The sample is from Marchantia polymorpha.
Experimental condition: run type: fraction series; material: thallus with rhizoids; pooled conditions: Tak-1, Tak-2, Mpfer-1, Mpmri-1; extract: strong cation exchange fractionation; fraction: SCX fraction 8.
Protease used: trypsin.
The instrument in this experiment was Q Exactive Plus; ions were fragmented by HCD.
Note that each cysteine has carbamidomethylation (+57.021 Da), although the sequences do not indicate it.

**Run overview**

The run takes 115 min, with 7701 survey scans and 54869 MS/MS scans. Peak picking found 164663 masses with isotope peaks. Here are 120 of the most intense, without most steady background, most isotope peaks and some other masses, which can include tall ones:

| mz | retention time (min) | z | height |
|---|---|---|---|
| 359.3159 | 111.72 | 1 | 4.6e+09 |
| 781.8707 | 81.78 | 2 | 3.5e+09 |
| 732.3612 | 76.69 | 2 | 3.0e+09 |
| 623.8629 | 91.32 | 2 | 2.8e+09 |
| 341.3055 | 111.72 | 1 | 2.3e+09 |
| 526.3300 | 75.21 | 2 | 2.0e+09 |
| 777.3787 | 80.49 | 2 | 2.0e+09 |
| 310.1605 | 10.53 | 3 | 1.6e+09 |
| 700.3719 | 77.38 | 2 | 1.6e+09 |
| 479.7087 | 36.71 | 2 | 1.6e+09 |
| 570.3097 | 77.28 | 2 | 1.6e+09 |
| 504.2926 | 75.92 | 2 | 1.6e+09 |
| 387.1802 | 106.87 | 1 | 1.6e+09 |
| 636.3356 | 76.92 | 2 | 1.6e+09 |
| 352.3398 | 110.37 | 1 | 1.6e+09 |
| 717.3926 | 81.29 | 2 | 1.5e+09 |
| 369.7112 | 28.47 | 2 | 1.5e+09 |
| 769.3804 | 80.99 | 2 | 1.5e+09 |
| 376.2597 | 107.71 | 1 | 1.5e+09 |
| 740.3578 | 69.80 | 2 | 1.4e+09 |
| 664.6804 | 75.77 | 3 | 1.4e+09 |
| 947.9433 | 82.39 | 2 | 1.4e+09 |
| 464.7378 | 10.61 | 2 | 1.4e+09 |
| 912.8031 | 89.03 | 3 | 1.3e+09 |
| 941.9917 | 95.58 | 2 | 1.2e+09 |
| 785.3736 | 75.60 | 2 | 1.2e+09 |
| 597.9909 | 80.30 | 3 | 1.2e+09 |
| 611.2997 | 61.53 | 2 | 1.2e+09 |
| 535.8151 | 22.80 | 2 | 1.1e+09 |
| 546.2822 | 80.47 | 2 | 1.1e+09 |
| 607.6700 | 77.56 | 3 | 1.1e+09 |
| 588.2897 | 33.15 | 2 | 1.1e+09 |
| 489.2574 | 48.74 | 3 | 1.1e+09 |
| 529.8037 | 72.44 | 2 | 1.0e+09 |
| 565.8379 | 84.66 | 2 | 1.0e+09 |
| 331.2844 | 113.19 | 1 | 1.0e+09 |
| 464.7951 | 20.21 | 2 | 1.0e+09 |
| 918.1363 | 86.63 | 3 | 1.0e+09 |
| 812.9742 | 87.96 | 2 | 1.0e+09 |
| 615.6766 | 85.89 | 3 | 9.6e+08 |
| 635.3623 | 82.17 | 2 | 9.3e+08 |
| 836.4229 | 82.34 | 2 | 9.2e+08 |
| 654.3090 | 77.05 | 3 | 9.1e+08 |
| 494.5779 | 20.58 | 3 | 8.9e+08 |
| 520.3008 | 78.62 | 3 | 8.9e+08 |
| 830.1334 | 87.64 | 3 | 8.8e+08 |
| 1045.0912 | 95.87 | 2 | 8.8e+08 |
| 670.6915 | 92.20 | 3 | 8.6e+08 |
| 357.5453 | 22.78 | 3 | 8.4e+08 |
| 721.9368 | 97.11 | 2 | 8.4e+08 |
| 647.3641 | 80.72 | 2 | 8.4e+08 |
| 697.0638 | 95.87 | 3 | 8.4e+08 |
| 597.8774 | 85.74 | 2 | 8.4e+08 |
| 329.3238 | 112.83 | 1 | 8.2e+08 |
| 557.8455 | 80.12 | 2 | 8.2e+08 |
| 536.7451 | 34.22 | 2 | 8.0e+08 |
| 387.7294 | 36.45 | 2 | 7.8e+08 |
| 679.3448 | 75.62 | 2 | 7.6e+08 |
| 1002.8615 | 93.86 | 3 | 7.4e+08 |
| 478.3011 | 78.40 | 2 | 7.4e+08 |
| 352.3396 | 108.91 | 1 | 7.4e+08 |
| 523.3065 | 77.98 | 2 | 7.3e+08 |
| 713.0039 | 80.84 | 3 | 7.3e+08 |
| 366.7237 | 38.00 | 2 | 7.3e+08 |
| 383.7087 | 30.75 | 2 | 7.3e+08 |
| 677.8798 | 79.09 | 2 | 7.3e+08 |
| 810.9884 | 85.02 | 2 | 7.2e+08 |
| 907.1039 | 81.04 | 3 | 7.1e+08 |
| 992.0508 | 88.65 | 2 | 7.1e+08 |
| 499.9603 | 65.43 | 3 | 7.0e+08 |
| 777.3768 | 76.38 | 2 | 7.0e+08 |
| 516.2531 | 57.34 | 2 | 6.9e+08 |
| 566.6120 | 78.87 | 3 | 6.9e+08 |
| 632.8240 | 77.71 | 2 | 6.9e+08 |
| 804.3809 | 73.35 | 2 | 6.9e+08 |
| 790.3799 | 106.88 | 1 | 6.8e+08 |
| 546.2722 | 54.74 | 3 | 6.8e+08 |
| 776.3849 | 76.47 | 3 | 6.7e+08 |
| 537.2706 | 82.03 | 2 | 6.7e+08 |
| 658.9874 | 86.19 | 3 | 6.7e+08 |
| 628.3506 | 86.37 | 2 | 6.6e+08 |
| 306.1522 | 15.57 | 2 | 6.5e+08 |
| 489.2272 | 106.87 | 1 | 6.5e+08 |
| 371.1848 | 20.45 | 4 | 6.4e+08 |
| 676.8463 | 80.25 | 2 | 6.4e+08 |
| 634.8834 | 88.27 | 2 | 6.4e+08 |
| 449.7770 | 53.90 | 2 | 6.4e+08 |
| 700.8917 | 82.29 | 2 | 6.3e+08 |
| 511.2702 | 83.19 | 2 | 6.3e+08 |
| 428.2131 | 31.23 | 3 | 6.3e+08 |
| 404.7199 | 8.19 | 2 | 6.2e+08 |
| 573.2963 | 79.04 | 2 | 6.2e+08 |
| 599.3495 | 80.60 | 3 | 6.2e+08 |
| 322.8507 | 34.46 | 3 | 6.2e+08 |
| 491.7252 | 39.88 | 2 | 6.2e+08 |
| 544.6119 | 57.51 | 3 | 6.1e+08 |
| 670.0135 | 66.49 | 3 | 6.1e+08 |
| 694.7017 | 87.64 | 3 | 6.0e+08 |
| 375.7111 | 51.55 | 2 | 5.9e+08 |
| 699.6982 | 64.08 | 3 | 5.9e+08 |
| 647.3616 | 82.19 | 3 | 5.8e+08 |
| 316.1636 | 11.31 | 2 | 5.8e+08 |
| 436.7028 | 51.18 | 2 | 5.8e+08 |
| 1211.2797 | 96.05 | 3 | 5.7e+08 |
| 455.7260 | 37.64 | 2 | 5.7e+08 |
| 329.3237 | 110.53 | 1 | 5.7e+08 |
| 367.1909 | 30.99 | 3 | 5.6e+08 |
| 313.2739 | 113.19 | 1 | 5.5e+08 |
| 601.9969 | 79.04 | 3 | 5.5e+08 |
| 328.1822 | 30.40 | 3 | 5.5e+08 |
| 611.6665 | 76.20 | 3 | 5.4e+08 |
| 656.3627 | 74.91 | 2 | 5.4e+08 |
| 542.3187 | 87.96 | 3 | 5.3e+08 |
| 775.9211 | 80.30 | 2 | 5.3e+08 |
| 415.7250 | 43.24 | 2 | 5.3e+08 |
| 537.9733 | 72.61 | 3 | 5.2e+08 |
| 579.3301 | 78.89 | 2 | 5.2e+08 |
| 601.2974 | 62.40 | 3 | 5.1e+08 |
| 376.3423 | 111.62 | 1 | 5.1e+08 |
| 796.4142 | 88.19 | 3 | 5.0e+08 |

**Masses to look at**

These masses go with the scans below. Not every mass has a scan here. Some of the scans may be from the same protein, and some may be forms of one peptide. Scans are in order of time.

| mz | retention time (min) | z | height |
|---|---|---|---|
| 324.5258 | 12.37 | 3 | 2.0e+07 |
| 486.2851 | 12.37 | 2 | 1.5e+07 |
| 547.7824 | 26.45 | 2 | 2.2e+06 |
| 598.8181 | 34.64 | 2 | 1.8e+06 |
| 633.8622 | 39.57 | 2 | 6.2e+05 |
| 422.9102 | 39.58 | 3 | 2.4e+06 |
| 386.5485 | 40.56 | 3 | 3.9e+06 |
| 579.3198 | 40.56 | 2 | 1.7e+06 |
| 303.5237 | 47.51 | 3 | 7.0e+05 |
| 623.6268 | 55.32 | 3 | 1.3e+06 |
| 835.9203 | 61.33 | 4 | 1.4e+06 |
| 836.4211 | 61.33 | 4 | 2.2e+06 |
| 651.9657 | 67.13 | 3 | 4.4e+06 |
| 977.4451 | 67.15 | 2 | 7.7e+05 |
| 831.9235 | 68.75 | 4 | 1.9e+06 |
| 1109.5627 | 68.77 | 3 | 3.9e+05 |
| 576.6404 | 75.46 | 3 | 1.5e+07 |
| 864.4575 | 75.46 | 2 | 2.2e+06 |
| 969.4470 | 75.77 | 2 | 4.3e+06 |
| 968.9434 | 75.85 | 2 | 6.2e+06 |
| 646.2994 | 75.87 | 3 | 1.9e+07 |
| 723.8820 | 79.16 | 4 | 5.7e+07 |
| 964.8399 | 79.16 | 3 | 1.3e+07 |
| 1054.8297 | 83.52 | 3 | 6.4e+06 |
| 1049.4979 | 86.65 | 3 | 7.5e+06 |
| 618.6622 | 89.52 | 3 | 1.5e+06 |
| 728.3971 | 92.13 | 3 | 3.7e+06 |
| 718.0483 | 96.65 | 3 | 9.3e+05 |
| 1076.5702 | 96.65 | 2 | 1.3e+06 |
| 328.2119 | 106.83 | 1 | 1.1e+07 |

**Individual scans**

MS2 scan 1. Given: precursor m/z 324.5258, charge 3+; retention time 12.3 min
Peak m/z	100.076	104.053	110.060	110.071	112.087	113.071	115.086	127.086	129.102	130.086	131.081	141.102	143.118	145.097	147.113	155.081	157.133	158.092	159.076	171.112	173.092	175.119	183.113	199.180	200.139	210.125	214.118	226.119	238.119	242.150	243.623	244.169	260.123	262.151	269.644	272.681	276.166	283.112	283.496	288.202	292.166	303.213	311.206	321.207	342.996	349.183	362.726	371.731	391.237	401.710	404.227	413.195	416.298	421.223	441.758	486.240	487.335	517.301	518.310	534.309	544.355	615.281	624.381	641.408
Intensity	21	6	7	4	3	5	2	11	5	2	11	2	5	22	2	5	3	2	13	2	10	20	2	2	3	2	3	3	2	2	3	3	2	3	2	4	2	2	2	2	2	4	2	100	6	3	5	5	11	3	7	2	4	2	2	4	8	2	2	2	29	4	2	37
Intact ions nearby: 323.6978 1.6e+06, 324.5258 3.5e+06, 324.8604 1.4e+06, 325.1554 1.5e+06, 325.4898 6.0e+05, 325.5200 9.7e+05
Leading candidate: ATGTPGAIKR
Certainty: 0.99
Lower-ranked matches: n/a
Protein: GBF-interacting protein 1 N-terminal domain-containing protein (AXG93_3415s1270, A0A176WEL4)
Labelled peaks:
175.119	y1 +R
303.213	y2 +K
416.298	y3 +I
487.335	y4 +A
244.169	y4^2+
544.355	y5 +G
272.681	y5^2+
641.408	y6 +P
321.207	y6^2+
371.731	y7^2+ +T
173.092	b2 +AT
158.092	y1-NH3
200.139	y3-NH3^2+
624.381	y6-NH3
362.726	y7-H2O^2+
391.237	y8-H2O^2+
441.758	y9-H2O^2+
155.081	b2-H2O
145.097	a2
131.081	TG-CO internal
159.076	TG internal
226.119	PGA internal
242.150	GAI internal
260.123	TGT internal
112.087	Imm-R-NH3

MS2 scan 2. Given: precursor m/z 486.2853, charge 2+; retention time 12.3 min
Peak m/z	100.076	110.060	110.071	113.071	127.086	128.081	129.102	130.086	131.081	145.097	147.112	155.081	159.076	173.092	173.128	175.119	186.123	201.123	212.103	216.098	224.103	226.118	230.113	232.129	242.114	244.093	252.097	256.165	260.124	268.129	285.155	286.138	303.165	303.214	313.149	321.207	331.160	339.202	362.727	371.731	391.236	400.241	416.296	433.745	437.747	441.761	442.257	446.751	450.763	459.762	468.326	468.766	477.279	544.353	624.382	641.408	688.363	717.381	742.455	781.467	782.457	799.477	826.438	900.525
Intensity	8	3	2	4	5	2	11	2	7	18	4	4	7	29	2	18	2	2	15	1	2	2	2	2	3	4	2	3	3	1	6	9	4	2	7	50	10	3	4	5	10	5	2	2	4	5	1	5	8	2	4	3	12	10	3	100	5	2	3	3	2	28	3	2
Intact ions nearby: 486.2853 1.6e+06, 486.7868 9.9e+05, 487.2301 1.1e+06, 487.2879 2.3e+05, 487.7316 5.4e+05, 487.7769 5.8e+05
Same neutral mass as scan 1, at another charge and at about the same time. Shared peaks include that scan's b2, y1, y2, y3, y5, y6, y6^2+ and y7^2+.
Leading candidate: ATGTPGAIKR
Certainty: 0.99
Lower-ranked matches: n/a
Protein: GBF-interacting protein 1 N-terminal domain-containing protein (AXG93_3415s1270, A0A176WEL4)
Labelled peaks:
175.119	y1 +R
303.214	y2 +K
416.296	y3 +I
544.353	y5 +GA
641.408	y6 +P
321.207	y6^2+
742.455	y7 +T
371.731	y7^2+
799.477	y8 +G
400.241	y8^2+
900.525	y9 +T
450.763	y9^2+
173.092	b2 +AT
230.113	b3 +G
331.160	b4 +T
624.382	y6-NH3
362.727	y7-H2O^2+
781.467	y8-H2O
782.457	y8-NH3
391.236	y8-H2O^2+
441.761	y9-H2O^2+
442.257	y9-NH3^2+
155.081	b2-H2O
212.103	b3-H2O
313.149	b4-H2O
145.097	a2
303.165	a4
477.279	precursor-H2O^2+
131.081	TG-CO internal
159.076	TG internal
226.118	PGA internal
242.114	TGT-H2O internal
260.124	TGT internal
339.202	PGAI internal

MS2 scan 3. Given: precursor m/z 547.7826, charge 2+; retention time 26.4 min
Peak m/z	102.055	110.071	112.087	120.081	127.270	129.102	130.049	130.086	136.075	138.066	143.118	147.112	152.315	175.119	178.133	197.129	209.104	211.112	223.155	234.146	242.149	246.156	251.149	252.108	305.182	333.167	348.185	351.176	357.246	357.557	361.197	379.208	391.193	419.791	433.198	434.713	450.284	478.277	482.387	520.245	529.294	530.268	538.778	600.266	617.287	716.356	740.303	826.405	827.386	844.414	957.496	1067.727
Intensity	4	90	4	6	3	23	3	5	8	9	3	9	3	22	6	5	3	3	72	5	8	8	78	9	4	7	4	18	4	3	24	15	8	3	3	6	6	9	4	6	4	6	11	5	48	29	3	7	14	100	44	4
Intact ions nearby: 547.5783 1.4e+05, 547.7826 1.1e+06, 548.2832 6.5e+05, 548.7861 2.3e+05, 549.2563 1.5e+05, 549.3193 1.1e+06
Leading candidate: HLQVPESER
Certainty: 0.99
Lower-ranked matches: n/a
Protein: GBF-interacting protein 1 N-terminal domain-containing protein (AXG93_3415s1270, A0A176WEL4)
Labelled peaks:
175.119	y1 +R
391.193	y3 +SE
617.287	y5 +PE
716.356	y6 +V
844.414	y7 +Q
957.496	y8 +L
251.149	b2 +HL
379.208	b3 +Q
478.277	b4 +V
252.108	y4-NH3^2+
600.266	y5-NH3
826.405	y7-H2O
827.386	y7-NH3
361.197	b3-H2O
223.155	a2
450.284	a4
538.778	precursor-H2O^2+
197.129	VP internal
242.149	LQ internal
102.055	Imm-E
110.071	Imm-H
112.087	Imm-R-NH3

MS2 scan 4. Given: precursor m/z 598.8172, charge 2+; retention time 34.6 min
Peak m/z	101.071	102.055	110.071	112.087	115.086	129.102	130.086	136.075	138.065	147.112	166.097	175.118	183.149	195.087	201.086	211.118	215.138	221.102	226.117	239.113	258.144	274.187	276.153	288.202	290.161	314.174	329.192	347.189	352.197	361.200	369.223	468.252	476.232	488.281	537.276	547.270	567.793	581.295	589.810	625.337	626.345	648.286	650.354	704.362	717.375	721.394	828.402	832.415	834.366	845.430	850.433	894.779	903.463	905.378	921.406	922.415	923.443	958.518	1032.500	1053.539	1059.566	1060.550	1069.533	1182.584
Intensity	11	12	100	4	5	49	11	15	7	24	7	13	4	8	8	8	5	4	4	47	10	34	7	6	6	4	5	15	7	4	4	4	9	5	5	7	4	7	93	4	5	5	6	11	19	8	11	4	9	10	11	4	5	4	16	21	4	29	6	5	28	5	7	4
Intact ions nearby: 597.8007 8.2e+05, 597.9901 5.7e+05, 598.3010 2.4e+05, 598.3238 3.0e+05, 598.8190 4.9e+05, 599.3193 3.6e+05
Leading candidate: HTLQGLAEAEK
Certainty: 0.99
Lower-ranked matches: n/a
Protein: Uncharacterized protein (AXG93_402s1420, A0A176WCB6)
Labelled peaks:
147.112	y1 +K
276.153	y2 +E
347.189	y3 +A
476.232	y4 +E
547.270	y5 +A
717.375	y7 +GL
845.430	y8 +Q
958.518	y9 +L
1059.566	y10 +T
239.113	b2 +HT
352.197	b3 +L
537.276	b5 +QG
650.354	b6 +L
721.394	b7 +A
361.200	b7^2+
850.433	b8 +E
129.102	y1-H2O
130.086	y1-NH3
258.144	y2-H2O
828.402	y8-NH3
221.102	b2-H2O
704.362	b7-NH3
832.415	b8-H2O
903.463	b9-H2O
1032.500	b10-H2O
211.118	a2
589.810	precursor-H2O^2+
201.086	AE internal
215.138	TL internal
101.071	Imm-Q
102.055	Imm-E
110.071	Imm-H

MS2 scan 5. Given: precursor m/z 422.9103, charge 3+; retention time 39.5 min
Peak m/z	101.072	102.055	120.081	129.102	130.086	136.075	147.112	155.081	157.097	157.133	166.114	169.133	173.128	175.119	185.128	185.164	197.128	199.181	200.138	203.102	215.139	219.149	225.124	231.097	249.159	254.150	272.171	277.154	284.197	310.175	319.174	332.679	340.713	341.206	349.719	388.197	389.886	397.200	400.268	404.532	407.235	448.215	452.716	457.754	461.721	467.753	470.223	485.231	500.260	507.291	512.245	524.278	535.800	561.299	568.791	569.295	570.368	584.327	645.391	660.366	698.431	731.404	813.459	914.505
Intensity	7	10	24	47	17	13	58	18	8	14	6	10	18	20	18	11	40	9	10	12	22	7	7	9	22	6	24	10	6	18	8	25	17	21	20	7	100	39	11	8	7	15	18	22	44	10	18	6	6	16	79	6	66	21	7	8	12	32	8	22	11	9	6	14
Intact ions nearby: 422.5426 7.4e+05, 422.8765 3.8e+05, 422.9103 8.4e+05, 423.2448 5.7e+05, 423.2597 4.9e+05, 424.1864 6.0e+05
Leading candidate: VPGVTDQGLKPR
Certainty: 0.99
Lower-ranked matches: n/a
Protein: 3-hydroxyacyl-CoA dehydrogenase (Mp_5g06190, A0AAF6BFH7)
Labelled peaks:
175.119	y1 +R
272.171	y2 +P
400.268	y3 +K
570.368	y5 +GL
698.431	y6 +Q
349.719	y6^2+
813.459	y7 +D
407.235	y7^2+
914.505	y8 +T
457.754	y8^2+
507.291	y9^2+ +V
535.800	y10^2+ +G
584.327	y11^2+ +P
389.886	y11^3+
197.128	b2 +VP
254.150	b3 +G
569.295	b6 +VTD
341.206	y6-NH3^2+
169.133	a2
470.223	PGVTD internal
101.072	Imm-Q

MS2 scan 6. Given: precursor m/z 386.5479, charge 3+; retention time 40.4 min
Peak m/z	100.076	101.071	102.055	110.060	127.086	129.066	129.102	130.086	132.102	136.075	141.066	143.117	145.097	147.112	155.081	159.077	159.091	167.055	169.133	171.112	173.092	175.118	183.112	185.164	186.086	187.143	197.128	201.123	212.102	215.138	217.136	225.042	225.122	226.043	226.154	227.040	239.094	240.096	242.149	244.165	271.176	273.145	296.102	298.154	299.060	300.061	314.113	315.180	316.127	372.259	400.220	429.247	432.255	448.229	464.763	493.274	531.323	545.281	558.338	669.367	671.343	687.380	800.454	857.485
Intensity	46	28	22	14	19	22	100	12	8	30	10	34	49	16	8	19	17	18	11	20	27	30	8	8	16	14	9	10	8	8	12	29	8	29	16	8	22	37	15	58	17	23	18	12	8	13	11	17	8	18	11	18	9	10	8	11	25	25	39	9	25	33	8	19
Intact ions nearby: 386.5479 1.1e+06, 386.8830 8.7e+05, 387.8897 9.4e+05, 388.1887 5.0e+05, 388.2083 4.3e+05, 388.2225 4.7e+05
Leading candidate: ATGAGLEWKPK
Certainty: 0.99
Lower-ranked matches: n/a
Protein: GBF-interacting protein 1 N-terminal domain-containing protein (AXG93_3415s1270, A0A176WEL4)
Labelled peaks:
147.112	y1 +K
244.165	y2 +P
372.259	y3 +K
558.338	y4 +W
687.380	y5 +E
857.485	y7 +GL
429.247	y7^2+
464.763	y8^2+ +A
493.274	y9^2+ +G
173.092	b2 +AT
129.102	y1-H2O
130.086	y1-NH3
226.154	y2-H2O
669.367	y5-H2O
155.081	b2-H2O
212.102	b3-H2O
145.097	a2
186.086	GAG internal
242.149	AGL internal
102.055	Imm-E
159.091	Imm-W

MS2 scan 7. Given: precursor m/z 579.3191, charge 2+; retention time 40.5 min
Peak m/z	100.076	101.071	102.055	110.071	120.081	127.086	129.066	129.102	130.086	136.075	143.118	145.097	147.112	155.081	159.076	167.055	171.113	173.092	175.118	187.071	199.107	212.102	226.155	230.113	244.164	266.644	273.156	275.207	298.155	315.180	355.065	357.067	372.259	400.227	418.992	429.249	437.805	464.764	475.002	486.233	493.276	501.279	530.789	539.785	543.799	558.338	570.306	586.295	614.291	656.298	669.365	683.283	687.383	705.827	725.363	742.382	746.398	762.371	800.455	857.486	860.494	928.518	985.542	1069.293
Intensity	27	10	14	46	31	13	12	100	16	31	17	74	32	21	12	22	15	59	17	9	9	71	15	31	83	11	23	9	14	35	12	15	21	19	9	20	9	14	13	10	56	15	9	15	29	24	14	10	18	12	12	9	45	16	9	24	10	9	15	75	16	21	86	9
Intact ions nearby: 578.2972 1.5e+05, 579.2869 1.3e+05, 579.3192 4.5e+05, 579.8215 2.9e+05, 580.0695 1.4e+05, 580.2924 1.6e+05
Same neutral mass as scan 6, at another charge and at about the same time. The peaks in common include scan 6's y2, y3, y4, y5, y7, y7^2+, y8^2+ and y9^2+.
Leading candidate: ATGAGLEWKPK
Certainty: 0.99
Lower-ranked matches: n/a
Protein: GBF-interacting protein 1 N-terminal domain-containing protein (AXG93_3415s1270, A0A176WEL4)
Labelled peaks:
147.112	y1 +K
244.164	y2 +P
372.259	y3 +K
558.338	y4 +W
687.383	y5 +E
800.455	y6 +L
857.486	y7 +G
429.249	y7^2+
928.518	y8 +A
464.764	y8^2+
985.542	y9 +G
493.276	y9^2+
543.799	y10^2+ +T
173.092	b2 +AT
230.113	b3 +G
129.102	y1-H2O
130.086	y1-NH3
226.155	y2-H2O
669.365	y5-H2O
155.081	b2-H2O
212.102	b3-H2O
145.097	a2
570.306	precursor-H2O^2+
101.071	GA-CO internal
129.066	GA internal
143.118	GL-CO internal
159.076	TG internal
171.113	GL internal
315.180	WK internal
486.233	GLEW internal
102.055	Imm-E

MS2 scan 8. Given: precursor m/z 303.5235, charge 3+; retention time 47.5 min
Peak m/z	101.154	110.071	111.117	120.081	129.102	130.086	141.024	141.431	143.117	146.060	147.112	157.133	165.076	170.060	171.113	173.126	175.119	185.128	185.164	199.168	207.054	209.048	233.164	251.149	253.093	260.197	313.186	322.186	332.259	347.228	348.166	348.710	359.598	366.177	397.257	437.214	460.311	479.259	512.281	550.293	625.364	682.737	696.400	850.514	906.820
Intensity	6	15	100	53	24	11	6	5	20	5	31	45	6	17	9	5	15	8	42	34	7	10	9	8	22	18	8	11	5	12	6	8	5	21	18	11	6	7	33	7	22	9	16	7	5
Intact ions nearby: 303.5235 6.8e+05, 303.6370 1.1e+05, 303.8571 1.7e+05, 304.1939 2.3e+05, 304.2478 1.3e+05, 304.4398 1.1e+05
Leading candidate: LVALDHLK
Certainty: 0.99
Lower-ranked matches: n/a
Protein: Uncharacterized protein (AXG93_402s1420, A0A176WCB6)
Labelled peaks:
147.112	y1 +K
260.197	y2 +L
397.257	y3 +H
512.281	y4 +D
625.364	y5 +L
313.186	y5^2+
696.400	y6 +A
348.710	y6^2+
129.102	y1-H2O
130.086	y1-NH3
185.164	a2
366.177	LDH internal
437.214	ALDH internal
479.259	LDHL internal
110.071	Imm-H

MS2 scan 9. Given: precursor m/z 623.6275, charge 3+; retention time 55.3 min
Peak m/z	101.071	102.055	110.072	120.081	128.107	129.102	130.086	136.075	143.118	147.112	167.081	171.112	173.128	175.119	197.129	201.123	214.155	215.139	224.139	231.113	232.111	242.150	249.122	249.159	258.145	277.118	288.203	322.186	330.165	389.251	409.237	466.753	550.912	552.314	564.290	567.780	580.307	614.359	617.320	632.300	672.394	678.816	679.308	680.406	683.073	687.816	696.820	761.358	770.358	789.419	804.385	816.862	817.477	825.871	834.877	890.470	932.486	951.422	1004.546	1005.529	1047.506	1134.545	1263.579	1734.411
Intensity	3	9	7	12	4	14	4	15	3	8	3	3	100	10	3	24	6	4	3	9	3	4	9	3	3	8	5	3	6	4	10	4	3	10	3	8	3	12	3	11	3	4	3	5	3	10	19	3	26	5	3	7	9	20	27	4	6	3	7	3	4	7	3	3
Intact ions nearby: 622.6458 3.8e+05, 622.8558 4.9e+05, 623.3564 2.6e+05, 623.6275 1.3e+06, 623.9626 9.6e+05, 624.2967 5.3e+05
Leading candidate: SIEFEESDDHKYTLR
Certainty: 0.99
Lower-ranked matches: n/a
Protein: Uncharacterized protein (AXG93_402s1420, A0A176WCB6)
Labelled peaks:
175.119	y1 +R
288.203	y2 +L
389.251	y3 +T
552.314	y4 +Y
680.406	y5 +K
817.477	y6 +H
409.237	y6^2+
932.486	y7 +D
466.753	y7^2+
1047.506	y8 +D
1134.545	y9 +S
567.780	y9^2+
1263.579	y10 +E
632.300	y10^2+
696.820	y11^2+ +E
770.358	y12^2+ +F
834.877	y13^2+ +E
201.123	b2 +SI
330.165	b3 +E
687.816	y11-H2O^2+
761.358	y12-H2O^2+
825.871	y13-H2O^2+
173.128	a2
197.129	TL-H2O internal
215.139	TL internal
249.122	EF-CO internal
277.118	EF internal
102.055	Imm-E
110.072	Imm-H
120.081	Imm-F
136.075	Imm-Y

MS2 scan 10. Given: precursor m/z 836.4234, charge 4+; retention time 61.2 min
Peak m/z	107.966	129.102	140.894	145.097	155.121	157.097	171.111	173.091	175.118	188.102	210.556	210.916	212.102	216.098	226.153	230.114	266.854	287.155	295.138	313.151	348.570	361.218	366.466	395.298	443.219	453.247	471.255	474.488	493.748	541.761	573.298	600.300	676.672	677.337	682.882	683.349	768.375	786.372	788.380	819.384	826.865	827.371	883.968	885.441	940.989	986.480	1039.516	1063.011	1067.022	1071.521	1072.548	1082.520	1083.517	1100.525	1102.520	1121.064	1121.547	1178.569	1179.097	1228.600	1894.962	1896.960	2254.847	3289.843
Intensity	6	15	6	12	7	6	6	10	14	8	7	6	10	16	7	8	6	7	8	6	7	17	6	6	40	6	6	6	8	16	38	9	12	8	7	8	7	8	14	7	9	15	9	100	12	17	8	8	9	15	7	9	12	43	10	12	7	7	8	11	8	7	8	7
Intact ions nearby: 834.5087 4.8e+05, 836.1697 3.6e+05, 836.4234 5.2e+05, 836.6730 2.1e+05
Leading candidate: ATGAGLEWKPKPAVTSTANM(ox)GGVNTPSQPDSVR as its M+2 isotope
Certainty: 0.99
Lower-ranked matches: n/a
Protein: GBF-interacting protein 1 N-terminal domain-containing protein (AXG93_3415s1270, A0A176WEL4)
Labelled peaks:
175.118	y1 +R
361.218	y3 +SV
573.298	y5 +PD
287.155	y5^2+
788.380	y7 +SQ
885.441	y8 +P
443.219	y8^2+
986.480	y9 +T
493.748	y9^2+
1100.525	y10 +N
173.091	b2 +AT
230.114	b3 +G
471.255	b6 +AGL
600.300	b7 +E
786.372	b8 +W
883.968	b18^2+
940.989	b19^2+ +N
676.672	b20^3+ +M(ox)
1071.521	b22^2+ +GG
1121.064	b23^2+ +V
1228.600	b25^2+ +NT
683.349	y6-H2O
1082.520	y10-H2O
1083.517	y10-NH3
541.761	y10-H2O^2+
212.102	b3-H2O
453.247	b6-H2O
768.375	b8-H2O
1063.011	b22-NH3^2+
145.097	a2
129.102	GV-CO internal
157.097	GV internal
171.111	GL internal
188.102	NT-CO internal
216.098	NT internal
226.153	KP internal
295.138	NTP-H2O internal
313.151	NTP internal

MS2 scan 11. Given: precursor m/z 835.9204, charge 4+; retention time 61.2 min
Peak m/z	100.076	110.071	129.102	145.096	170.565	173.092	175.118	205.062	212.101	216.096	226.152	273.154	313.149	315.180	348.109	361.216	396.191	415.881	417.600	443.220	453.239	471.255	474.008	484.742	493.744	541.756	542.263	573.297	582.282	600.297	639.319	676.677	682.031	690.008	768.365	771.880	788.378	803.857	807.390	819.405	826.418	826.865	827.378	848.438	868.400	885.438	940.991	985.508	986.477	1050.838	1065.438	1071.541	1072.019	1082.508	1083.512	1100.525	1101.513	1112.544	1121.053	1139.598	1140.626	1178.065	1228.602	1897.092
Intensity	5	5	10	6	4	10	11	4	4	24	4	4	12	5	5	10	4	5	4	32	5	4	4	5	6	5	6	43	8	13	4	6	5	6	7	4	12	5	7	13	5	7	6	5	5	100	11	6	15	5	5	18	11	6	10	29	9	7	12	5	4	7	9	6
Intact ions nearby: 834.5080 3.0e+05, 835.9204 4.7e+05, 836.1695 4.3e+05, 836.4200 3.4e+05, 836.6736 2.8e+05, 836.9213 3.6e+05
Leading candidate: ATGAGLEWKPKPAVTSTANM(ox)GGVNTPSQPDSVR
Certainty: 0.90
Lower-ranked matches: n/a
Protein: GBF-interacting protein 1 N-terminal domain-containing protein (AXG93_3415s1270, A0A176WEL4)
Labelled peaks:
175.118	y1 +R
361.216	y3 +SV
573.297	y5 +PD
788.378	y7 +SQ
885.438	y8 +P
443.220	y8^2+
986.477	y9 +T
493.744	y9^2+
1100.525	y10 +N
1101.513	y22^2+
173.092	b2 +AT
471.255	b6
600.297	b7 +E
1139.598	b11
848.438	b17^2+
940.991	b19^2+ +AN
676.677	b20^3+ +M(ox)
1071.541	b22^2+ +GG
1121.053	b23^2+ +V
1178.065	b24^2+ +N
1228.602	b25^2+ +T
819.405	b25^3+
868.400	y8-NH3
484.742	y9-H2O^2+
1082.508	y10-H2O
1083.512	y10-NH3
541.756	y10-H2O^2+
542.263	y10-NH3^2+
212.101	b3-H2O
453.239	b6-H2O
582.282	b7-H2O
768.365	b8-H2O
1112.544	b23-NH3^2+
145.096	a2
205.062	M(ox)G internal
216.096	NT internal
226.152	KP internal
313.149	NTP internal
315.180	WK internal

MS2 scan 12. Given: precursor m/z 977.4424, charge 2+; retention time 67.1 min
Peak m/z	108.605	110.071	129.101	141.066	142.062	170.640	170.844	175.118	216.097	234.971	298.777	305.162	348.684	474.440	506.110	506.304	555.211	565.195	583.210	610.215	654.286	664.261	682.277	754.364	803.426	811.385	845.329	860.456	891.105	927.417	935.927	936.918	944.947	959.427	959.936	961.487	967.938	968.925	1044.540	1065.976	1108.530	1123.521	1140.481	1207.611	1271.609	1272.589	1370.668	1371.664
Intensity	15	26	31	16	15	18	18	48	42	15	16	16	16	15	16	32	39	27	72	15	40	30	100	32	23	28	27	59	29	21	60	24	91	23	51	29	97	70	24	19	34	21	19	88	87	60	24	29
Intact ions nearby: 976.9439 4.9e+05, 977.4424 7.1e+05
Leading candidate: ESDNHVYM(ox)TGPAEIAFR as its M+1 isotope
Certainty: 0.99
Lower-ranked matches: n/a
Protein: diaminopimelate epimerase (Mp_1g18610, A0AAF6ARM0)
Labelled peaks:
175.118	y1 +R
506.304	y4 +IAF
803.426	y7 +PAE
860.456	y8 +G
961.487	y9 +T
1108.530	y10 +M(ox)
1271.609	y11 +Y
1370.668	y12 +V
754.364	y13^2+ +H
811.385	y14^2+ +N
583.210	b5
682.277	b6 +V
845.329	b7 +Y
305.162	y2-NH3
1044.540	y10-CH4SO
565.195	b5-H2O
664.261	b6-H2O
555.211	a5
967.938	precursor-H2O^2+
110.071	Imm-H
1371.664	y12 M+1

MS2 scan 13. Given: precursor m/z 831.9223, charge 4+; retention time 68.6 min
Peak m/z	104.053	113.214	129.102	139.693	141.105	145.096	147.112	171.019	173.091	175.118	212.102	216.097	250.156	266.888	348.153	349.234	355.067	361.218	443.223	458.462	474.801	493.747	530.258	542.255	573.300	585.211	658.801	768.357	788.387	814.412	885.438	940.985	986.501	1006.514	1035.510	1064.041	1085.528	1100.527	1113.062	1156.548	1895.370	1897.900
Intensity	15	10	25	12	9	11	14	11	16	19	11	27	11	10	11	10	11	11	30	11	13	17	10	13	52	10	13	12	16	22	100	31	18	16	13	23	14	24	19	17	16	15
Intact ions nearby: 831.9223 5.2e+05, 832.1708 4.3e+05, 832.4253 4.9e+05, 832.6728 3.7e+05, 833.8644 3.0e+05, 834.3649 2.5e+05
Relative to scan 11, this peptide measures about 15.99 Da lighter. The peaks in common include that scan's y1, y3, y5, y7, y8, y8^2+, y9^2+ and y10. Moved by the same mass, divided by the ion's charge: scan 11's b23^2+ to 1113.062.
Leading candidate: ATGAGLEWKPKPAVTSTANMGGVNTPSQPDSVR
Certainty: 0.90
Lower-ranked matches: n/a
Protein: GBF-interacting protein 1 N-terminal domain-containing protein (AXG93_3415s1270, A0A176WEL4)
Labelled peaks:
175.118	y1 +R
361.218	y3 +SV
573.300	y5 +PD
788.387	y7 +SQ
885.438	y8 +P
443.223	y8^2+
493.747	y9^2+ +T
1100.527	y10 +N
173.091	b2 +AT
940.985	b19^2+
1006.514	b20^2+ +M
1113.062	b23^2+ +GGV
542.255	y10-NH3^2+
212.102	b3-H2O
768.357	b8-H2O
145.096	a2
216.097	NT internal
104.053	Imm-M

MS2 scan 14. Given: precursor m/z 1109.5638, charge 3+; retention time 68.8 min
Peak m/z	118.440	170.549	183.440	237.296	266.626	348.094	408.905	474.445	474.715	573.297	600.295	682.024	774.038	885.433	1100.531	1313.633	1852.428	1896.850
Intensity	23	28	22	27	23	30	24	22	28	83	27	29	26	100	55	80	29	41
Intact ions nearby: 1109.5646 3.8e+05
Leading candidate: ATGAGLEWKPKPAVTSTANMGGVNTPSQPDSVR as its M+2 isotope
Certainty: 0.60
Lower-ranked matches: n/a
Protein: GBF-interacting protein 1 N-terminal domain-containing protein (AXG93_3415s1270, A0A176WEL4), if the peptide is right
Labelled peaks:
573.297	y5
885.433	y8 +PSQ
1100.531	y10 +NT
1313.633	y13 +GGV
600.295	b7

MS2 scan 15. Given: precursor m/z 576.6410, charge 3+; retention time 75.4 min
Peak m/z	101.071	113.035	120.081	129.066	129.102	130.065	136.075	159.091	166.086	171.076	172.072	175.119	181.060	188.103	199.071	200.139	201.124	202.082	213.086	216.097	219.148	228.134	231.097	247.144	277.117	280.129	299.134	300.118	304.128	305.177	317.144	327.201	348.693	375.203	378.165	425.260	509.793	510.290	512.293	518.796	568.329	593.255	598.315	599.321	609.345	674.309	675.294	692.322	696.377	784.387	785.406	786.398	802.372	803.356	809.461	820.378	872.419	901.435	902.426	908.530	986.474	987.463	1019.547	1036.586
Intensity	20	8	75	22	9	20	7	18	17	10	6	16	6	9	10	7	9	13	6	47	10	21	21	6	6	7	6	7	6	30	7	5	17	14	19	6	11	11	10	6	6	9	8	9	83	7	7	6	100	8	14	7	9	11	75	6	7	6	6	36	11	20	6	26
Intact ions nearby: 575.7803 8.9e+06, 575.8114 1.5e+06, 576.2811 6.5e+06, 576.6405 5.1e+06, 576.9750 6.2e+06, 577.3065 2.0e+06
Leading candidate: TNTEFVQVLSPSHLR
Certainty: 0.99
Lower-ranked matches: n/a
Protein: diaminopimelate epimerase (Mp_1g18610, A0AAF6ARM0)
Labelled peaks:
175.119	y1 +R
425.260	y3 +HL
512.293	y4 +S
609.345	y5 +P
305.177	y5^2+
696.377	y6 +S
348.693	y6^2+
809.461	y7 +L
908.530	y8 +V
1036.586	y9 +Q
518.796	y9^2+
568.329	y10^2+ +V
216.097	b2 +TN
317.144	b3 +T
593.255	b5 +EF
692.322	b6 +V
820.378	b7 +Q
509.793	y9-H2O^2+
199.071	b2-NH3
299.134	b3-H2O
300.118	b3-NH3
674.309	b6-H2O
675.294	b6-NH3
802.372	b7-H2O
803.356	b7-NH3
901.435	b8-H2O
902.426	b8-NH3
188.103	a2
200.139	VQ-CO internal
201.124	LS internal
213.086	TE-H2O internal
219.148	FV-CO internal
228.134	VQ internal
231.097	TE internal
247.144	FV internal
277.117	EF internal
327.201	VQV internal
375.203	FVQ internal
378.165	TEF internal
101.071	Imm-Q
120.081	Imm-F

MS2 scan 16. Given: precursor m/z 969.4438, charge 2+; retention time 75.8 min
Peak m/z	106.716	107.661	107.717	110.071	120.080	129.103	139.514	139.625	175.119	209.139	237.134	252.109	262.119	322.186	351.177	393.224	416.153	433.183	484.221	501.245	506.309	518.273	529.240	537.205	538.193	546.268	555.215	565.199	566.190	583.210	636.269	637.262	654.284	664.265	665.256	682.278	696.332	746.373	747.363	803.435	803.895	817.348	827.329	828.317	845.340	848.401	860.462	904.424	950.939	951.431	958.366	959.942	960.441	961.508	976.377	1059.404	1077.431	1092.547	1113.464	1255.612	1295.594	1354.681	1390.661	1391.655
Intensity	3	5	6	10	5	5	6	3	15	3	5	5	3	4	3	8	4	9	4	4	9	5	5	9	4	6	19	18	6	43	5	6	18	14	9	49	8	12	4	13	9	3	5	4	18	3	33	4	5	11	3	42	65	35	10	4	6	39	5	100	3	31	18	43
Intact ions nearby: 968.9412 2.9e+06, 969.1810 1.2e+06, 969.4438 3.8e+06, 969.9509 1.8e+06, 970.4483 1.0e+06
Leading candidate: ESDNHVYMTGPAEIAFR as its M+1 isotope
Certainty: 0.99
Lower-ranked matches: n/a
Protein: diaminopimelate epimerase (Mp_1g18610, A0AAF6ARM0)
Labelled peaks:
175.119	y1 +R
322.186	y2 +F
393.224	y3 +A
506.309	y4 +I
803.435	y7 +PAE
860.462	y8 +G
961.508	y9 +T
1092.547	y10 +M
1255.612	y11 +Y
1354.681	y12 +V
746.373	y13^2+ +H
904.424	y16^2+ +SDN
583.210	b5
682.278	b6 +V
845.340	b7 +Y
976.377	b8 +M
1077.431	b9 +T
565.199	b5-H2O
664.265	b6-H2O
665.256	b6-NH3
827.329	b7-H2O
828.317	b7-NH3
958.366	b8-H2O
555.215	a5
654.284	a6
817.348	a7
959.942	precursor-H2O^2+
960.441	precursor-NH3^2+
209.139	HV-CO internal
237.134	HV internal
252.109	NH internal
351.177	NHV internal
110.071	Imm-H
120.080	Imm-F

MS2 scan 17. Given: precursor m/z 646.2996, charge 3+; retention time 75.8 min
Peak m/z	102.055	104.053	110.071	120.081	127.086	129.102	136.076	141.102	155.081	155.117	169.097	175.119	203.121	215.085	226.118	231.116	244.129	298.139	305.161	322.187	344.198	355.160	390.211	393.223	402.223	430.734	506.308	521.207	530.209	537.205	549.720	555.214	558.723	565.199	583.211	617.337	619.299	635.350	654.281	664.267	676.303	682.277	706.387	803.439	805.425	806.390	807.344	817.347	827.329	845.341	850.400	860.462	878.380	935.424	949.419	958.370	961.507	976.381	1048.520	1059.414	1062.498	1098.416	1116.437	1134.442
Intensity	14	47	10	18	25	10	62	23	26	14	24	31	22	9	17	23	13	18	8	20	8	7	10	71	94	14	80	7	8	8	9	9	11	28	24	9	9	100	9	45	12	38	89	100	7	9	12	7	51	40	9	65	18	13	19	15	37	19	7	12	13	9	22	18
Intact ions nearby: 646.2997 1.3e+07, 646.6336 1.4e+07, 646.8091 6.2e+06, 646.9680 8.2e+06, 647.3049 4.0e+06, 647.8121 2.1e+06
Leading candidate: ESDNHVYMTGPAEIAFR
Certainty: 0.99
Lower-ranked matches: n/a
Protein: diaminopimelate epimerase (Mp_1g18610, A0AAF6ARM0)
Labelled peaks:
175.119	y1 +R
322.187	y2 +F
393.223	y3 +A
506.308	y4 +I
635.350	y5 +E
706.387	y6 +A
803.439	y7 +P
402.223	y7^2+
860.462	y8 +G
430.734	y8^2+
961.507	y9 +T
583.211	b5
682.277	b6 +V
845.341	b7 +Y
976.381	b8 +M
1134.442	b10 +TG
305.161	y2-NH3
617.337	y5-H2O
619.299	y11-H2O^2+
565.199	b5-H2O
664.267	b6-H2O
827.329	b7-H2O
958.370	b8-H2O
1059.414	b9-H2O
530.209	b9-H2O^2+
1116.437	b10-H2O
558.723	b10-H2O^2+
102.055	a1
555.214	a5
654.281	a6
817.347	a7
127.086	GP-CO internal
141.102	PA-CO internal
155.081	GP internal
169.097	PA internal
226.118	GPA internal
298.139	PAE internal
355.160	GPAE internal
104.053	Imm-M
110.071	Imm-H
120.081	Imm-F
136.076	Imm-Y
Further peaks fit a co-eluting peptide: VMLAAMGNDWGK (2+, m/z 646.81): b2 231.116, b3 344.198, y3 390.211, y6 676.303, y7 807.344, y8 878.380, y9 949.419, y10 1062.498

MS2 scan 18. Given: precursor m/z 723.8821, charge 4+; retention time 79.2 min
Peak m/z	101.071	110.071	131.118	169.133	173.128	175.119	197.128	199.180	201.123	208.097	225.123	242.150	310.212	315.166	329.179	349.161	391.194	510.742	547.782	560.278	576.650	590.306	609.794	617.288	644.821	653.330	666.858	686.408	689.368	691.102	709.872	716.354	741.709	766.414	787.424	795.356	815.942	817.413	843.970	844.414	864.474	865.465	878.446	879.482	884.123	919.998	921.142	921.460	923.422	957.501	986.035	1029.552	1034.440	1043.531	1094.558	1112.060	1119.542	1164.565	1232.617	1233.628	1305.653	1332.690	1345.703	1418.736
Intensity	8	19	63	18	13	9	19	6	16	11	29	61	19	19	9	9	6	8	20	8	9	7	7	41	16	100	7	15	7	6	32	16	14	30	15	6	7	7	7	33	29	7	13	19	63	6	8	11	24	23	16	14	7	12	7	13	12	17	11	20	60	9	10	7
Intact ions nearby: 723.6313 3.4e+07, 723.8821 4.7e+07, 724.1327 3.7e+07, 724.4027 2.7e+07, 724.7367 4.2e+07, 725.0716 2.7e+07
Leading candidate: LQSLNIHDDQPVIIPNHLQVPESER as its M+1 isotope
Certainty: 0.99
Lower-ranked matches: n/a
Protein: GBF-interacting protein 1 N-terminal domain-containing protein (AXG93_3415s1270, A0A176WEL4)
Labelled peaks:
175.119	y1 +R
391.194	y3 +SE
617.288	y5 +PE
716.354	y6 +V
844.414	y7 +Q
957.501	y8 +L
1094.558	y9 +H
547.782	y9^2+
1305.653	y11 +PN
653.330	y11^2+
1418.736	y12 +I
709.872	y12^2+
766.414	y13^2+ +I
815.942	y14^2+ +V
864.474	y15^2+ +P
576.650	y15^3+
1043.531	y18^2+ +DDQ
1112.060	y19^2+ +H
741.709	y19^3+
817.413	y21^3+ +NI
884.123	y23^3+ +SL
242.150	b2 +LQ
329.179	b3 +S
1164.565	b10
644.821	y11-NH3^2+
919.998	y16-NH3^2+
225.123	b2-NH3
169.133	PV-CO internal
173.128	SL-CO internal
197.128	PV internal
201.123	SL internal
310.212	PVI internal
315.166	SLN internal
349.161	PNH internal
590.306	PNHLQ internal
689.368	PNHLQV internal
101.071	Imm-Q
110.071	Imm-H

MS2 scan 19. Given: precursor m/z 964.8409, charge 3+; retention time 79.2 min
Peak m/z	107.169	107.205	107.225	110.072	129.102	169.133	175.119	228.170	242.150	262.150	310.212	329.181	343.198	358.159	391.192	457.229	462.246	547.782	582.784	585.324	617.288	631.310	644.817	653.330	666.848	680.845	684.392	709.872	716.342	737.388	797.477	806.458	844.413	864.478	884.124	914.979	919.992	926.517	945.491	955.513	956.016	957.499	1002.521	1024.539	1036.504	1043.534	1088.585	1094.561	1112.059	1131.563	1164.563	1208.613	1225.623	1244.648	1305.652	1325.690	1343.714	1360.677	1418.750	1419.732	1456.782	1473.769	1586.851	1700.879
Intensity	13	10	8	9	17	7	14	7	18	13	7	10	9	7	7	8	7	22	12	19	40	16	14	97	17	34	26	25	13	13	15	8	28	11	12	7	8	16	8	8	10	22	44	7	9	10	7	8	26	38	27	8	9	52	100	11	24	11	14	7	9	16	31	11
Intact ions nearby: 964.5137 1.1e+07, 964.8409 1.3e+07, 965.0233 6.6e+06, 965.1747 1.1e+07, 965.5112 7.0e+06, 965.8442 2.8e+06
Leading candidate: LQSLNIHDDQPVIIPNHLQVPESER as its M+1 isotope
Certainty: 0.99
Lower-ranked matches: n/a
Protein: GBF-interacting protein 1 N-terminal domain-containing protein (AXG93_3415s1270, A0A176WEL4)
Labelled peaks:
175.119	y1 +R
391.192	y3 +SE
617.288	y5 +PE
844.413	y7 +QV
957.499	y8 +L
1094.561	y9 +H
547.782	y9^2+
1305.652	y11 +PN
653.330	y11^2+
709.872	y12^2+ +I
864.478	y15^2+ +PVI
1043.534	y18^2+ +DDQ
1112.059	y19^2+ +H
1225.623	y21^2+ +NI
1325.690	y23^2+ +SL
884.124	y23^3+
242.150	b2 +LQ
329.181	b3 +S
806.458	b7
1036.504	b9 +DD
1164.563	b10 +Q
582.784	b10^2+
631.310	b11^2+ +P
1360.677	b12 +V
680.845	b12^2+
1473.769	b13 +I
737.388	b13^2+
1586.851	b14 +I
1024.539	b18^2+
1088.585	b19^2+ +Q
644.817	y11-NH3^2+
919.992	y16-NH3^2+
310.212	PVI internal
462.246	IPNH internal
110.072	Imm-H

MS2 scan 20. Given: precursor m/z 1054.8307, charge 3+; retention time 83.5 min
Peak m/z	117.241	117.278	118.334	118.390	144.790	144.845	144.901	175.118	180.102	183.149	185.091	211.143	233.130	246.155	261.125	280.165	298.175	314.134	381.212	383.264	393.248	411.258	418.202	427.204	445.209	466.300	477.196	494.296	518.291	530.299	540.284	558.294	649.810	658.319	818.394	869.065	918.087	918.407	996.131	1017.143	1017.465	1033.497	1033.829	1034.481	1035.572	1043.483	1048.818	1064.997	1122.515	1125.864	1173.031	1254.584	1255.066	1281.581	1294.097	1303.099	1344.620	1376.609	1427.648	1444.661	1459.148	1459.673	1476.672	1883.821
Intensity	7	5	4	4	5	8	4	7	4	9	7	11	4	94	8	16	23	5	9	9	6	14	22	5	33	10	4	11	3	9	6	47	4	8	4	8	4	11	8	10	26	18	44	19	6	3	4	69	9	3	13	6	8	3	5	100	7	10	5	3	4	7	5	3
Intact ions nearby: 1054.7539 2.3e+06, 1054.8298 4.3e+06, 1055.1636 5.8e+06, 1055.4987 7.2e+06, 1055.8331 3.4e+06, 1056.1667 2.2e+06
Leading candidate: LPSLM(ox)PYTDPTTSYYTPPFRPTSDGDAR
Certainty: 0.90
Lower-ranked matches: n/a
Protein: GBF-interacting protein 1 N-terminal domain-containing protein (AXG93_3415s1270, A0A176WEL4)
Labelled peaks:
175.118	y1 +R
246.155	y2 +A
418.202	y4 +GD
658.319	y12^2+
1064.997	y19^2+
1122.515	y20^2+ +D
1173.031	y21^2+ +T
1303.099	y23^2+ +PY
1376.609	y24^2+ +M(ox)
1476.672	y26^2+ +SL
211.143	b2 +LP
298.175	b3 +S
411.258	b4 +L
558.294	b5 +M(ox)
1034.481	b9
1459.148	b26^2+
649.810	y12-NH3^2+
1294.097	y23-H2O^2+
1444.661	y26-CH4SO^2+
280.165	b3-H2O
393.248	b4-H2O
494.296	b5-CH4SO
540.284	b5-H2O
183.149	a2
383.264	a4
530.299	a5
1033.497	precursor-CH4SO^3+
1048.818	precursor-H2O^3+
185.091	PS internal
233.130	LM(ox)-CO internal
261.125	LM(ox) internal
314.134	TDP internal
445.209	PSLM(ox) internal
477.196	PYTD internal
1033.829	precursor-CH4SO^3+ M+1

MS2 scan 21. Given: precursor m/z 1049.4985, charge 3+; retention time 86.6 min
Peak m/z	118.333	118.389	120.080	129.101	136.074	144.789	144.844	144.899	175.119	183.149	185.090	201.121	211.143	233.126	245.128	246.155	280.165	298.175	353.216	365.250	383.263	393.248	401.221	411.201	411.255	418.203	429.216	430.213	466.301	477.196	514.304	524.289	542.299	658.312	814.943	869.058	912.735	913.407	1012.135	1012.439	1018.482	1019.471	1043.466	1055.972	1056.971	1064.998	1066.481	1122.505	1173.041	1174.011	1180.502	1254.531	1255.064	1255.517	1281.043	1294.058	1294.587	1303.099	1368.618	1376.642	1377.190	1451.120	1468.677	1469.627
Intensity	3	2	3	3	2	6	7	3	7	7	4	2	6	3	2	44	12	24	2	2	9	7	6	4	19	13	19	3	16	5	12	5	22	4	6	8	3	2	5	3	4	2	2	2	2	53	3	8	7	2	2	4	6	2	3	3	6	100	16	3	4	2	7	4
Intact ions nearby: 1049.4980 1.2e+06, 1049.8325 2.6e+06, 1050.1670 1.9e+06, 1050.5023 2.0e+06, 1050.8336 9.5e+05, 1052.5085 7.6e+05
Relative to scan 20, the neutral mass is about 16.00 Da lighter. The peaks in common include scan 20's y1, y2, y4, y12^2+, y19^2+, y20^2+, y21^2+ and y23^2+. Shifted by that mass, divided by the ion's charge: that scan's b5 to 542.299, b9 to 1018.482, y24^2+ to 1368.618, y26^2+ to 1468.677.
Leading candidate: LPSLMPYTDPTTSYYTPPFRPTSDGDAR
Certainty: 0.90
Lower-ranked matches: n/a
Protein: GBF-interacting protein 1 N-terminal domain-containing protein (AXG93_3415s1270, A0A176WEL4)
Labelled peaks:
175.119	y1 +R
246.155	y2 +A
418.203	y4 +GD
658.312	y12^2+
1064.998	y19^2+
1122.505	y20^2+ +D
1173.041	y21^2+ +T
1303.099	y23^2+ +PY
1368.618	y24^2+ +M
1468.677	y26^2+ +SL
211.143	b2 +LP
298.175	b3 +S
411.255	b4 +L
542.299	b5 +M
1018.482	b9
1294.587	y23-NH3^2+
280.165	b3-H2O
393.248	b4-H2O
524.289	b5-H2O
183.149	a2
383.263	a4
514.304	a5
185.090	PS internal
201.121	SL internal
245.128	PF internal
429.216	PSLM internal
477.196	PYTD internal
120.080	Imm-F
136.074	Imm-Y

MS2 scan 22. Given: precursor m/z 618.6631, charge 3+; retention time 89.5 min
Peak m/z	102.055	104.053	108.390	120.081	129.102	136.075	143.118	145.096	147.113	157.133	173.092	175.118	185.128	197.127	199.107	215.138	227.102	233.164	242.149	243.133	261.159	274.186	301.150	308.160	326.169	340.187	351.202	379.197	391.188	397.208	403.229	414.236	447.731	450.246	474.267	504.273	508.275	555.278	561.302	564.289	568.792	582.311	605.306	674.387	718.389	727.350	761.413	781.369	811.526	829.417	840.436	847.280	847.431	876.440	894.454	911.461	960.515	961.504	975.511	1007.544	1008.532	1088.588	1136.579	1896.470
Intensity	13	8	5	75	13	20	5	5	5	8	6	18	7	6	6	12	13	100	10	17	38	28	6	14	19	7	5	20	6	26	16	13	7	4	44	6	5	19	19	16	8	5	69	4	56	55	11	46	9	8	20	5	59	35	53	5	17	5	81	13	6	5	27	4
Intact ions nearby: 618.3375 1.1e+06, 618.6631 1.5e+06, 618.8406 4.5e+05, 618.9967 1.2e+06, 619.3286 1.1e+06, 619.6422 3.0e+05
Leading candidate: KEEPAPELLEIMAEVR
Certainty: 0.99
Lower-ranked matches: n/a
Protein: 3-hydroxyacyl-CoA dehydrogenase (Mp_5g06190, A0AAF6BFH7)
Labelled peaks:
175.118	y1 +R
274.186	y2 +V
403.229	y3 +E
474.267	y4 +A
605.306	y5 +M
718.389	y6 +I
847.431	y7 +E
960.515	y8 +L
555.278	b5
781.369	b7 +PE
391.188	b7^2+
894.454	b8 +L
447.731	b8^2+
1007.544	b9 +L
504.273	b9^2+
1136.579	b10 +E
568.792	b10^2+
840.436	b15^2+
829.417	y7-H2O
876.440	b8-H2O
199.107	EP-CO internal
215.138	EL-CO internal
227.102	EP internal
243.133	EL internal
340.187	PEL internal
508.275	PAPEL internal
582.311	PELLE internal
102.055	Imm-E
104.053	Imm-M

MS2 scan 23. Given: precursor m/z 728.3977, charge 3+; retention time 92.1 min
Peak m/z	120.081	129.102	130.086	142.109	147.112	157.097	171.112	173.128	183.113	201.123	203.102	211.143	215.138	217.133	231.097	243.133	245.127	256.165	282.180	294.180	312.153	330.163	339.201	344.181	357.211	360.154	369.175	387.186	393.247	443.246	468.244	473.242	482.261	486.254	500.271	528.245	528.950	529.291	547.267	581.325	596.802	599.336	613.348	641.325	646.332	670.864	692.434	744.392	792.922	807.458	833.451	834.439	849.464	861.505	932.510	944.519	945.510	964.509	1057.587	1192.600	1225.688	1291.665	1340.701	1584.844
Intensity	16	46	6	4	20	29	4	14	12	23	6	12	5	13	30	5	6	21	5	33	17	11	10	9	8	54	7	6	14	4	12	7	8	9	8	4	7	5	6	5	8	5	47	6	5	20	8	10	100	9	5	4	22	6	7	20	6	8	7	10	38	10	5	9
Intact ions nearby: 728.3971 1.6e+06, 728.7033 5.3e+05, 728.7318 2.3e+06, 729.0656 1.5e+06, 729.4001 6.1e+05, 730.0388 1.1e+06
Leading candidate: GVVTELPFDPALHDSLVVFK
Certainty: 0.99
Lower-ranked matches: n/a
Protein: Uncharacterized protein (AXG93_402s1420, A0A176WCB6)
Labelled peaks:
147.112	y1 +K
294.180	y2 +F
393.247	y3 +V
692.434	y6 +SLV
807.458	y7 +D
944.519	y8 +H
1225.688	y11 +PAL
613.348	y11^2+
670.864	y12^2+ +D
744.392	y13^2+ +F
1584.844	y14 +P
792.922	y14^2+
849.464	y15^2+ +L
964.509	y17^2+ +TE
157.097	b2 +GV
256.165	b3 +V
357.211	b4 +T
486.254	b5 +E
599.336	b6 +L
945.510	b18^2+
130.086	y1-NH3
339.201	b4-H2O
468.244	b5-H2O
581.325	b6-H2O
129.102	a2
173.128	VT-CO internal
183.113	VT-H2O internal
201.123	VT internal
203.102	TE-CO internal
211.143	LP internal
215.138	EL-CO internal
217.133	PF-CO internal
231.097	TE internal
243.133	EL internal
245.127	PF internal
282.180	PAL internal
312.153	VTE-H2O internal
330.163	VTE internal
344.181	TEL internal
360.154	PFD internal
443.246	VTEL internal
528.245	PFDPA internal
641.325	PFDPAL internal
120.081	Imm-F

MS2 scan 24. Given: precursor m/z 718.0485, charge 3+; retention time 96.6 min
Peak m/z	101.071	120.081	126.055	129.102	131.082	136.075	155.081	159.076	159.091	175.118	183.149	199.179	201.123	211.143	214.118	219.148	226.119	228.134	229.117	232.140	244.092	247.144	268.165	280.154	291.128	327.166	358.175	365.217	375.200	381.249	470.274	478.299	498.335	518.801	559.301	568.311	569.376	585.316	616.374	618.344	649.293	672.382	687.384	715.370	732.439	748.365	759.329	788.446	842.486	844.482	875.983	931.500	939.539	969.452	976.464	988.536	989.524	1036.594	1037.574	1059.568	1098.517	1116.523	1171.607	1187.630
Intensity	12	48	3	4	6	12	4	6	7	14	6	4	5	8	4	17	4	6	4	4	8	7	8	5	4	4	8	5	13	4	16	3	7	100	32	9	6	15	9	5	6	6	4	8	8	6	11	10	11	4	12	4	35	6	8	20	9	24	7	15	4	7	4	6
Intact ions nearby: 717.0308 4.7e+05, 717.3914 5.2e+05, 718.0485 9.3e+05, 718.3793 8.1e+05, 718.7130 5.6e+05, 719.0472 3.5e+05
Leading candidate: SADQPPYPLFPPGLIPGMVR
Certainty: 0.99
Lower-ranked matches: n/a
Protein: CID domain-containing protein (AXG93_509s1030, A0A176WAM3)
Labelled peaks:
175.118	y1 +R
559.301	y5
280.154	y5^2+
672.382	y6 +I
842.486	y8 +GL
939.539	y9 +P
470.274	y9^2+
1036.594	y10 +P
518.801	y10^2+
875.983	y16^2+
159.076	b2 +SA
759.329	b7
1116.523	b10 +PLF
931.500	y17-NH3^2+
1098.517	b10-H2O
131.082	a2
155.081	PG internal
183.149	PL-CO internal
211.143	PL internal
226.119	QP internal
244.092	DQ internal
268.165	PGL internal
358.175	PPY internal
365.217	PPGL internal
381.249	PGLI internal
478.299	PPGLI internal
568.311	PPYPL internal
101.071	Imm-Q
120.081	Imm-F
136.075	Imm-Y

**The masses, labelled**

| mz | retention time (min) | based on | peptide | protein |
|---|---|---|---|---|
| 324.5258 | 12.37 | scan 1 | ATGTPGAIKR | GBF-interacting protein 1 N-terminal domain-containing protein (A0A176WEL4) |
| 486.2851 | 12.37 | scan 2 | ATGTPGAIKR | GBF-interacting protein 1 N-terminal domain-containing protein (A0A176WEL4) |
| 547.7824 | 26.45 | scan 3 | HLQVPESER | GBF-interacting protein 1 N-terminal domain-containing protein (A0A176WEL4) |
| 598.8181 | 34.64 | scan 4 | HTLQGLAEAEK | Uncharacterized protein (A0A176WCB6) |
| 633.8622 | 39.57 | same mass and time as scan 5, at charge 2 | VPGVTDQGLKPR | 3-hydroxyacyl-CoA dehydrogenase (A0AAF6BFH7) |
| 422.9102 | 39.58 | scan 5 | VPGVTDQGLKPR | 3-hydroxyacyl-CoA dehydrogenase (A0AAF6BFH7) |
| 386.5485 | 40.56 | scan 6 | ATGAGLEWKPK | GBF-interacting protein 1 N-terminal domain-containing protein (A0A176WEL4) |
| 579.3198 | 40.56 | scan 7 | ATGAGLEWKPK | GBF-interacting protein 1 N-terminal domain-containing protein (A0A176WEL4) |
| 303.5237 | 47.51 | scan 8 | LVALDHLK | Uncharacterized protein (A0A176WCB6) |
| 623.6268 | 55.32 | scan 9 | SIEFEESDDHKYTLR | Uncharacterized protein (A0A176WCB6) |
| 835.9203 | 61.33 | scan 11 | ATGAGLEWKPKPAVTSTANM(ox)GGVNTPSQPDSVR | GBF-interacting protein 1 N-terminal domain-containing protein (A0A176WEL4) |
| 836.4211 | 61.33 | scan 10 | ATGAGLEWKPKPAVTSTANM(ox)GGVNTPSQPDSVR as its M+2 isotope | GBF-interacting protein 1 N-terminal domain-containing protein (A0A176WEL4) |
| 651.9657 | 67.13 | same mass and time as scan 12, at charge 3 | ESDNHVYM(ox)TGPAEIAFR as its M+1 isotope | diaminopimelate epimerase (A0AAF6ARM0) |
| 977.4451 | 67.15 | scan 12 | ESDNHVYM(ox)TGPAEIAFR as its M+1 isotope | diaminopimelate epimerase (A0AAF6ARM0) |
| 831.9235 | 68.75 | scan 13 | ATGAGLEWKPKPAVTSTANMGGVNTPSQPDSVR | GBF-interacting protein 1 N-terminal domain-containing protein (A0A176WEL4) |
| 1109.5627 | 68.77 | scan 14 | ATGAGLEWKPKPAVTSTANMGGVNTPSQPDSVR as its M+2 isotope (uncertain) | GBF-interacting protein 1 N-terminal domain-containing protein (A0A176WEL4), if the peptide is right |
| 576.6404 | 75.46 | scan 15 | TNTEFVQVLSPSHLR | diaminopimelate epimerase (A0AAF6ARM0) |
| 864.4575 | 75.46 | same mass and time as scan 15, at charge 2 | TNTEFVQVLSPSHLR | diaminopimelate epimerase (A0AAF6ARM0) |
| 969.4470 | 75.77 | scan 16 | ESDNHVYMTGPAEIAFR as its M+1 isotope | diaminopimelate epimerase (A0AAF6ARM0) |
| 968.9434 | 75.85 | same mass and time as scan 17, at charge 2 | ESDNHVYMTGPAEIAFR | diaminopimelate epimerase (A0AAF6ARM0) |
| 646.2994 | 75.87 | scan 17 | ESDNHVYMTGPAEIAFR | diaminopimelate epimerase (A0AAF6ARM0) |
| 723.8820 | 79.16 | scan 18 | LQSLNIHDDQPVIIPNHLQVPESER as its M+1 isotope | GBF-interacting protein 1 N-terminal domain-containing protein (A0A176WEL4) |
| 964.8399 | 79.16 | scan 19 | LQSLNIHDDQPVIIPNHLQVPESER as its M+1 isotope | GBF-interacting protein 1 N-terminal domain-containing protein (A0A176WEL4) |
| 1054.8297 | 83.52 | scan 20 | LPSLM(ox)PYTDPTTSYYTPPFRPTSDGDAR | GBF-interacting protein 1 N-terminal domain-containing protein (A0A176WEL4) |
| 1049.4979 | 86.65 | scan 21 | LPSLMPYTDPTTSYYTPPFRPTSDGDAR | GBF-interacting protein 1 N-terminal domain-containing protein (A0A176WEL4) |
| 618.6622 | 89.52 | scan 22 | KEEPAPELLEIMAEVR | 3-hydroxyacyl-CoA dehydrogenase (A0AAF6BFH7) |
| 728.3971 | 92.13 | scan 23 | GVVTELPFDPALHDSLVVFK | Uncharacterized protein (A0A176WCB6) |
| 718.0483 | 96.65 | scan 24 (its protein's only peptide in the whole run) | SADQPPYPLFPPGLIPGMVR | CID domain-containing protein (A0A176WAM3) (rests on one peptide) |
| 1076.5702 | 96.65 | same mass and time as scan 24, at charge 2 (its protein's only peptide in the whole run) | SADQPPYPLFPPGLIPGMVR | CID domain-containing protein (A0A176WAM3) (rests on one peptide) |
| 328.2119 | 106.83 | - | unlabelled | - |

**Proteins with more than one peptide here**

- Scans 1, 2, 3, 6, 7, 10, 11, 13, 18, 19, 20 and 21: 6 peptides of GBF-interacting protein 1 N-terminal domain-containing protein (AXG93_3415s1270, A0A176WEL4). These scans cover residues 278-287, 420-452, 471-495 and 635-662 of its 975 residues. Scan 14 may belong here too.
- Scans 4, 8, 9 and 23: 4 peptides of Uncharacterized protein (AXG93_402s1420, A0A176WCB6). These scans cover residues 389-399, 586-605, 819-826 and 1205-1219 of its 1322 residues.
- Scans 5 and 22: 2 peptides of 3-hydroxyacyl-CoA dehydrogenase (Mp_5g06190, A0AAF6BFH7). These scans cover residues 294-305 and 590-605 of its 722 residues.
- Scans 12, 15, 16 and 17: 2 peptides of diaminopimelate epimerase (Mp_1g18610, A0AAF6ARM0). These scans cover residues 291-305 and 355-371 of its 376 residues.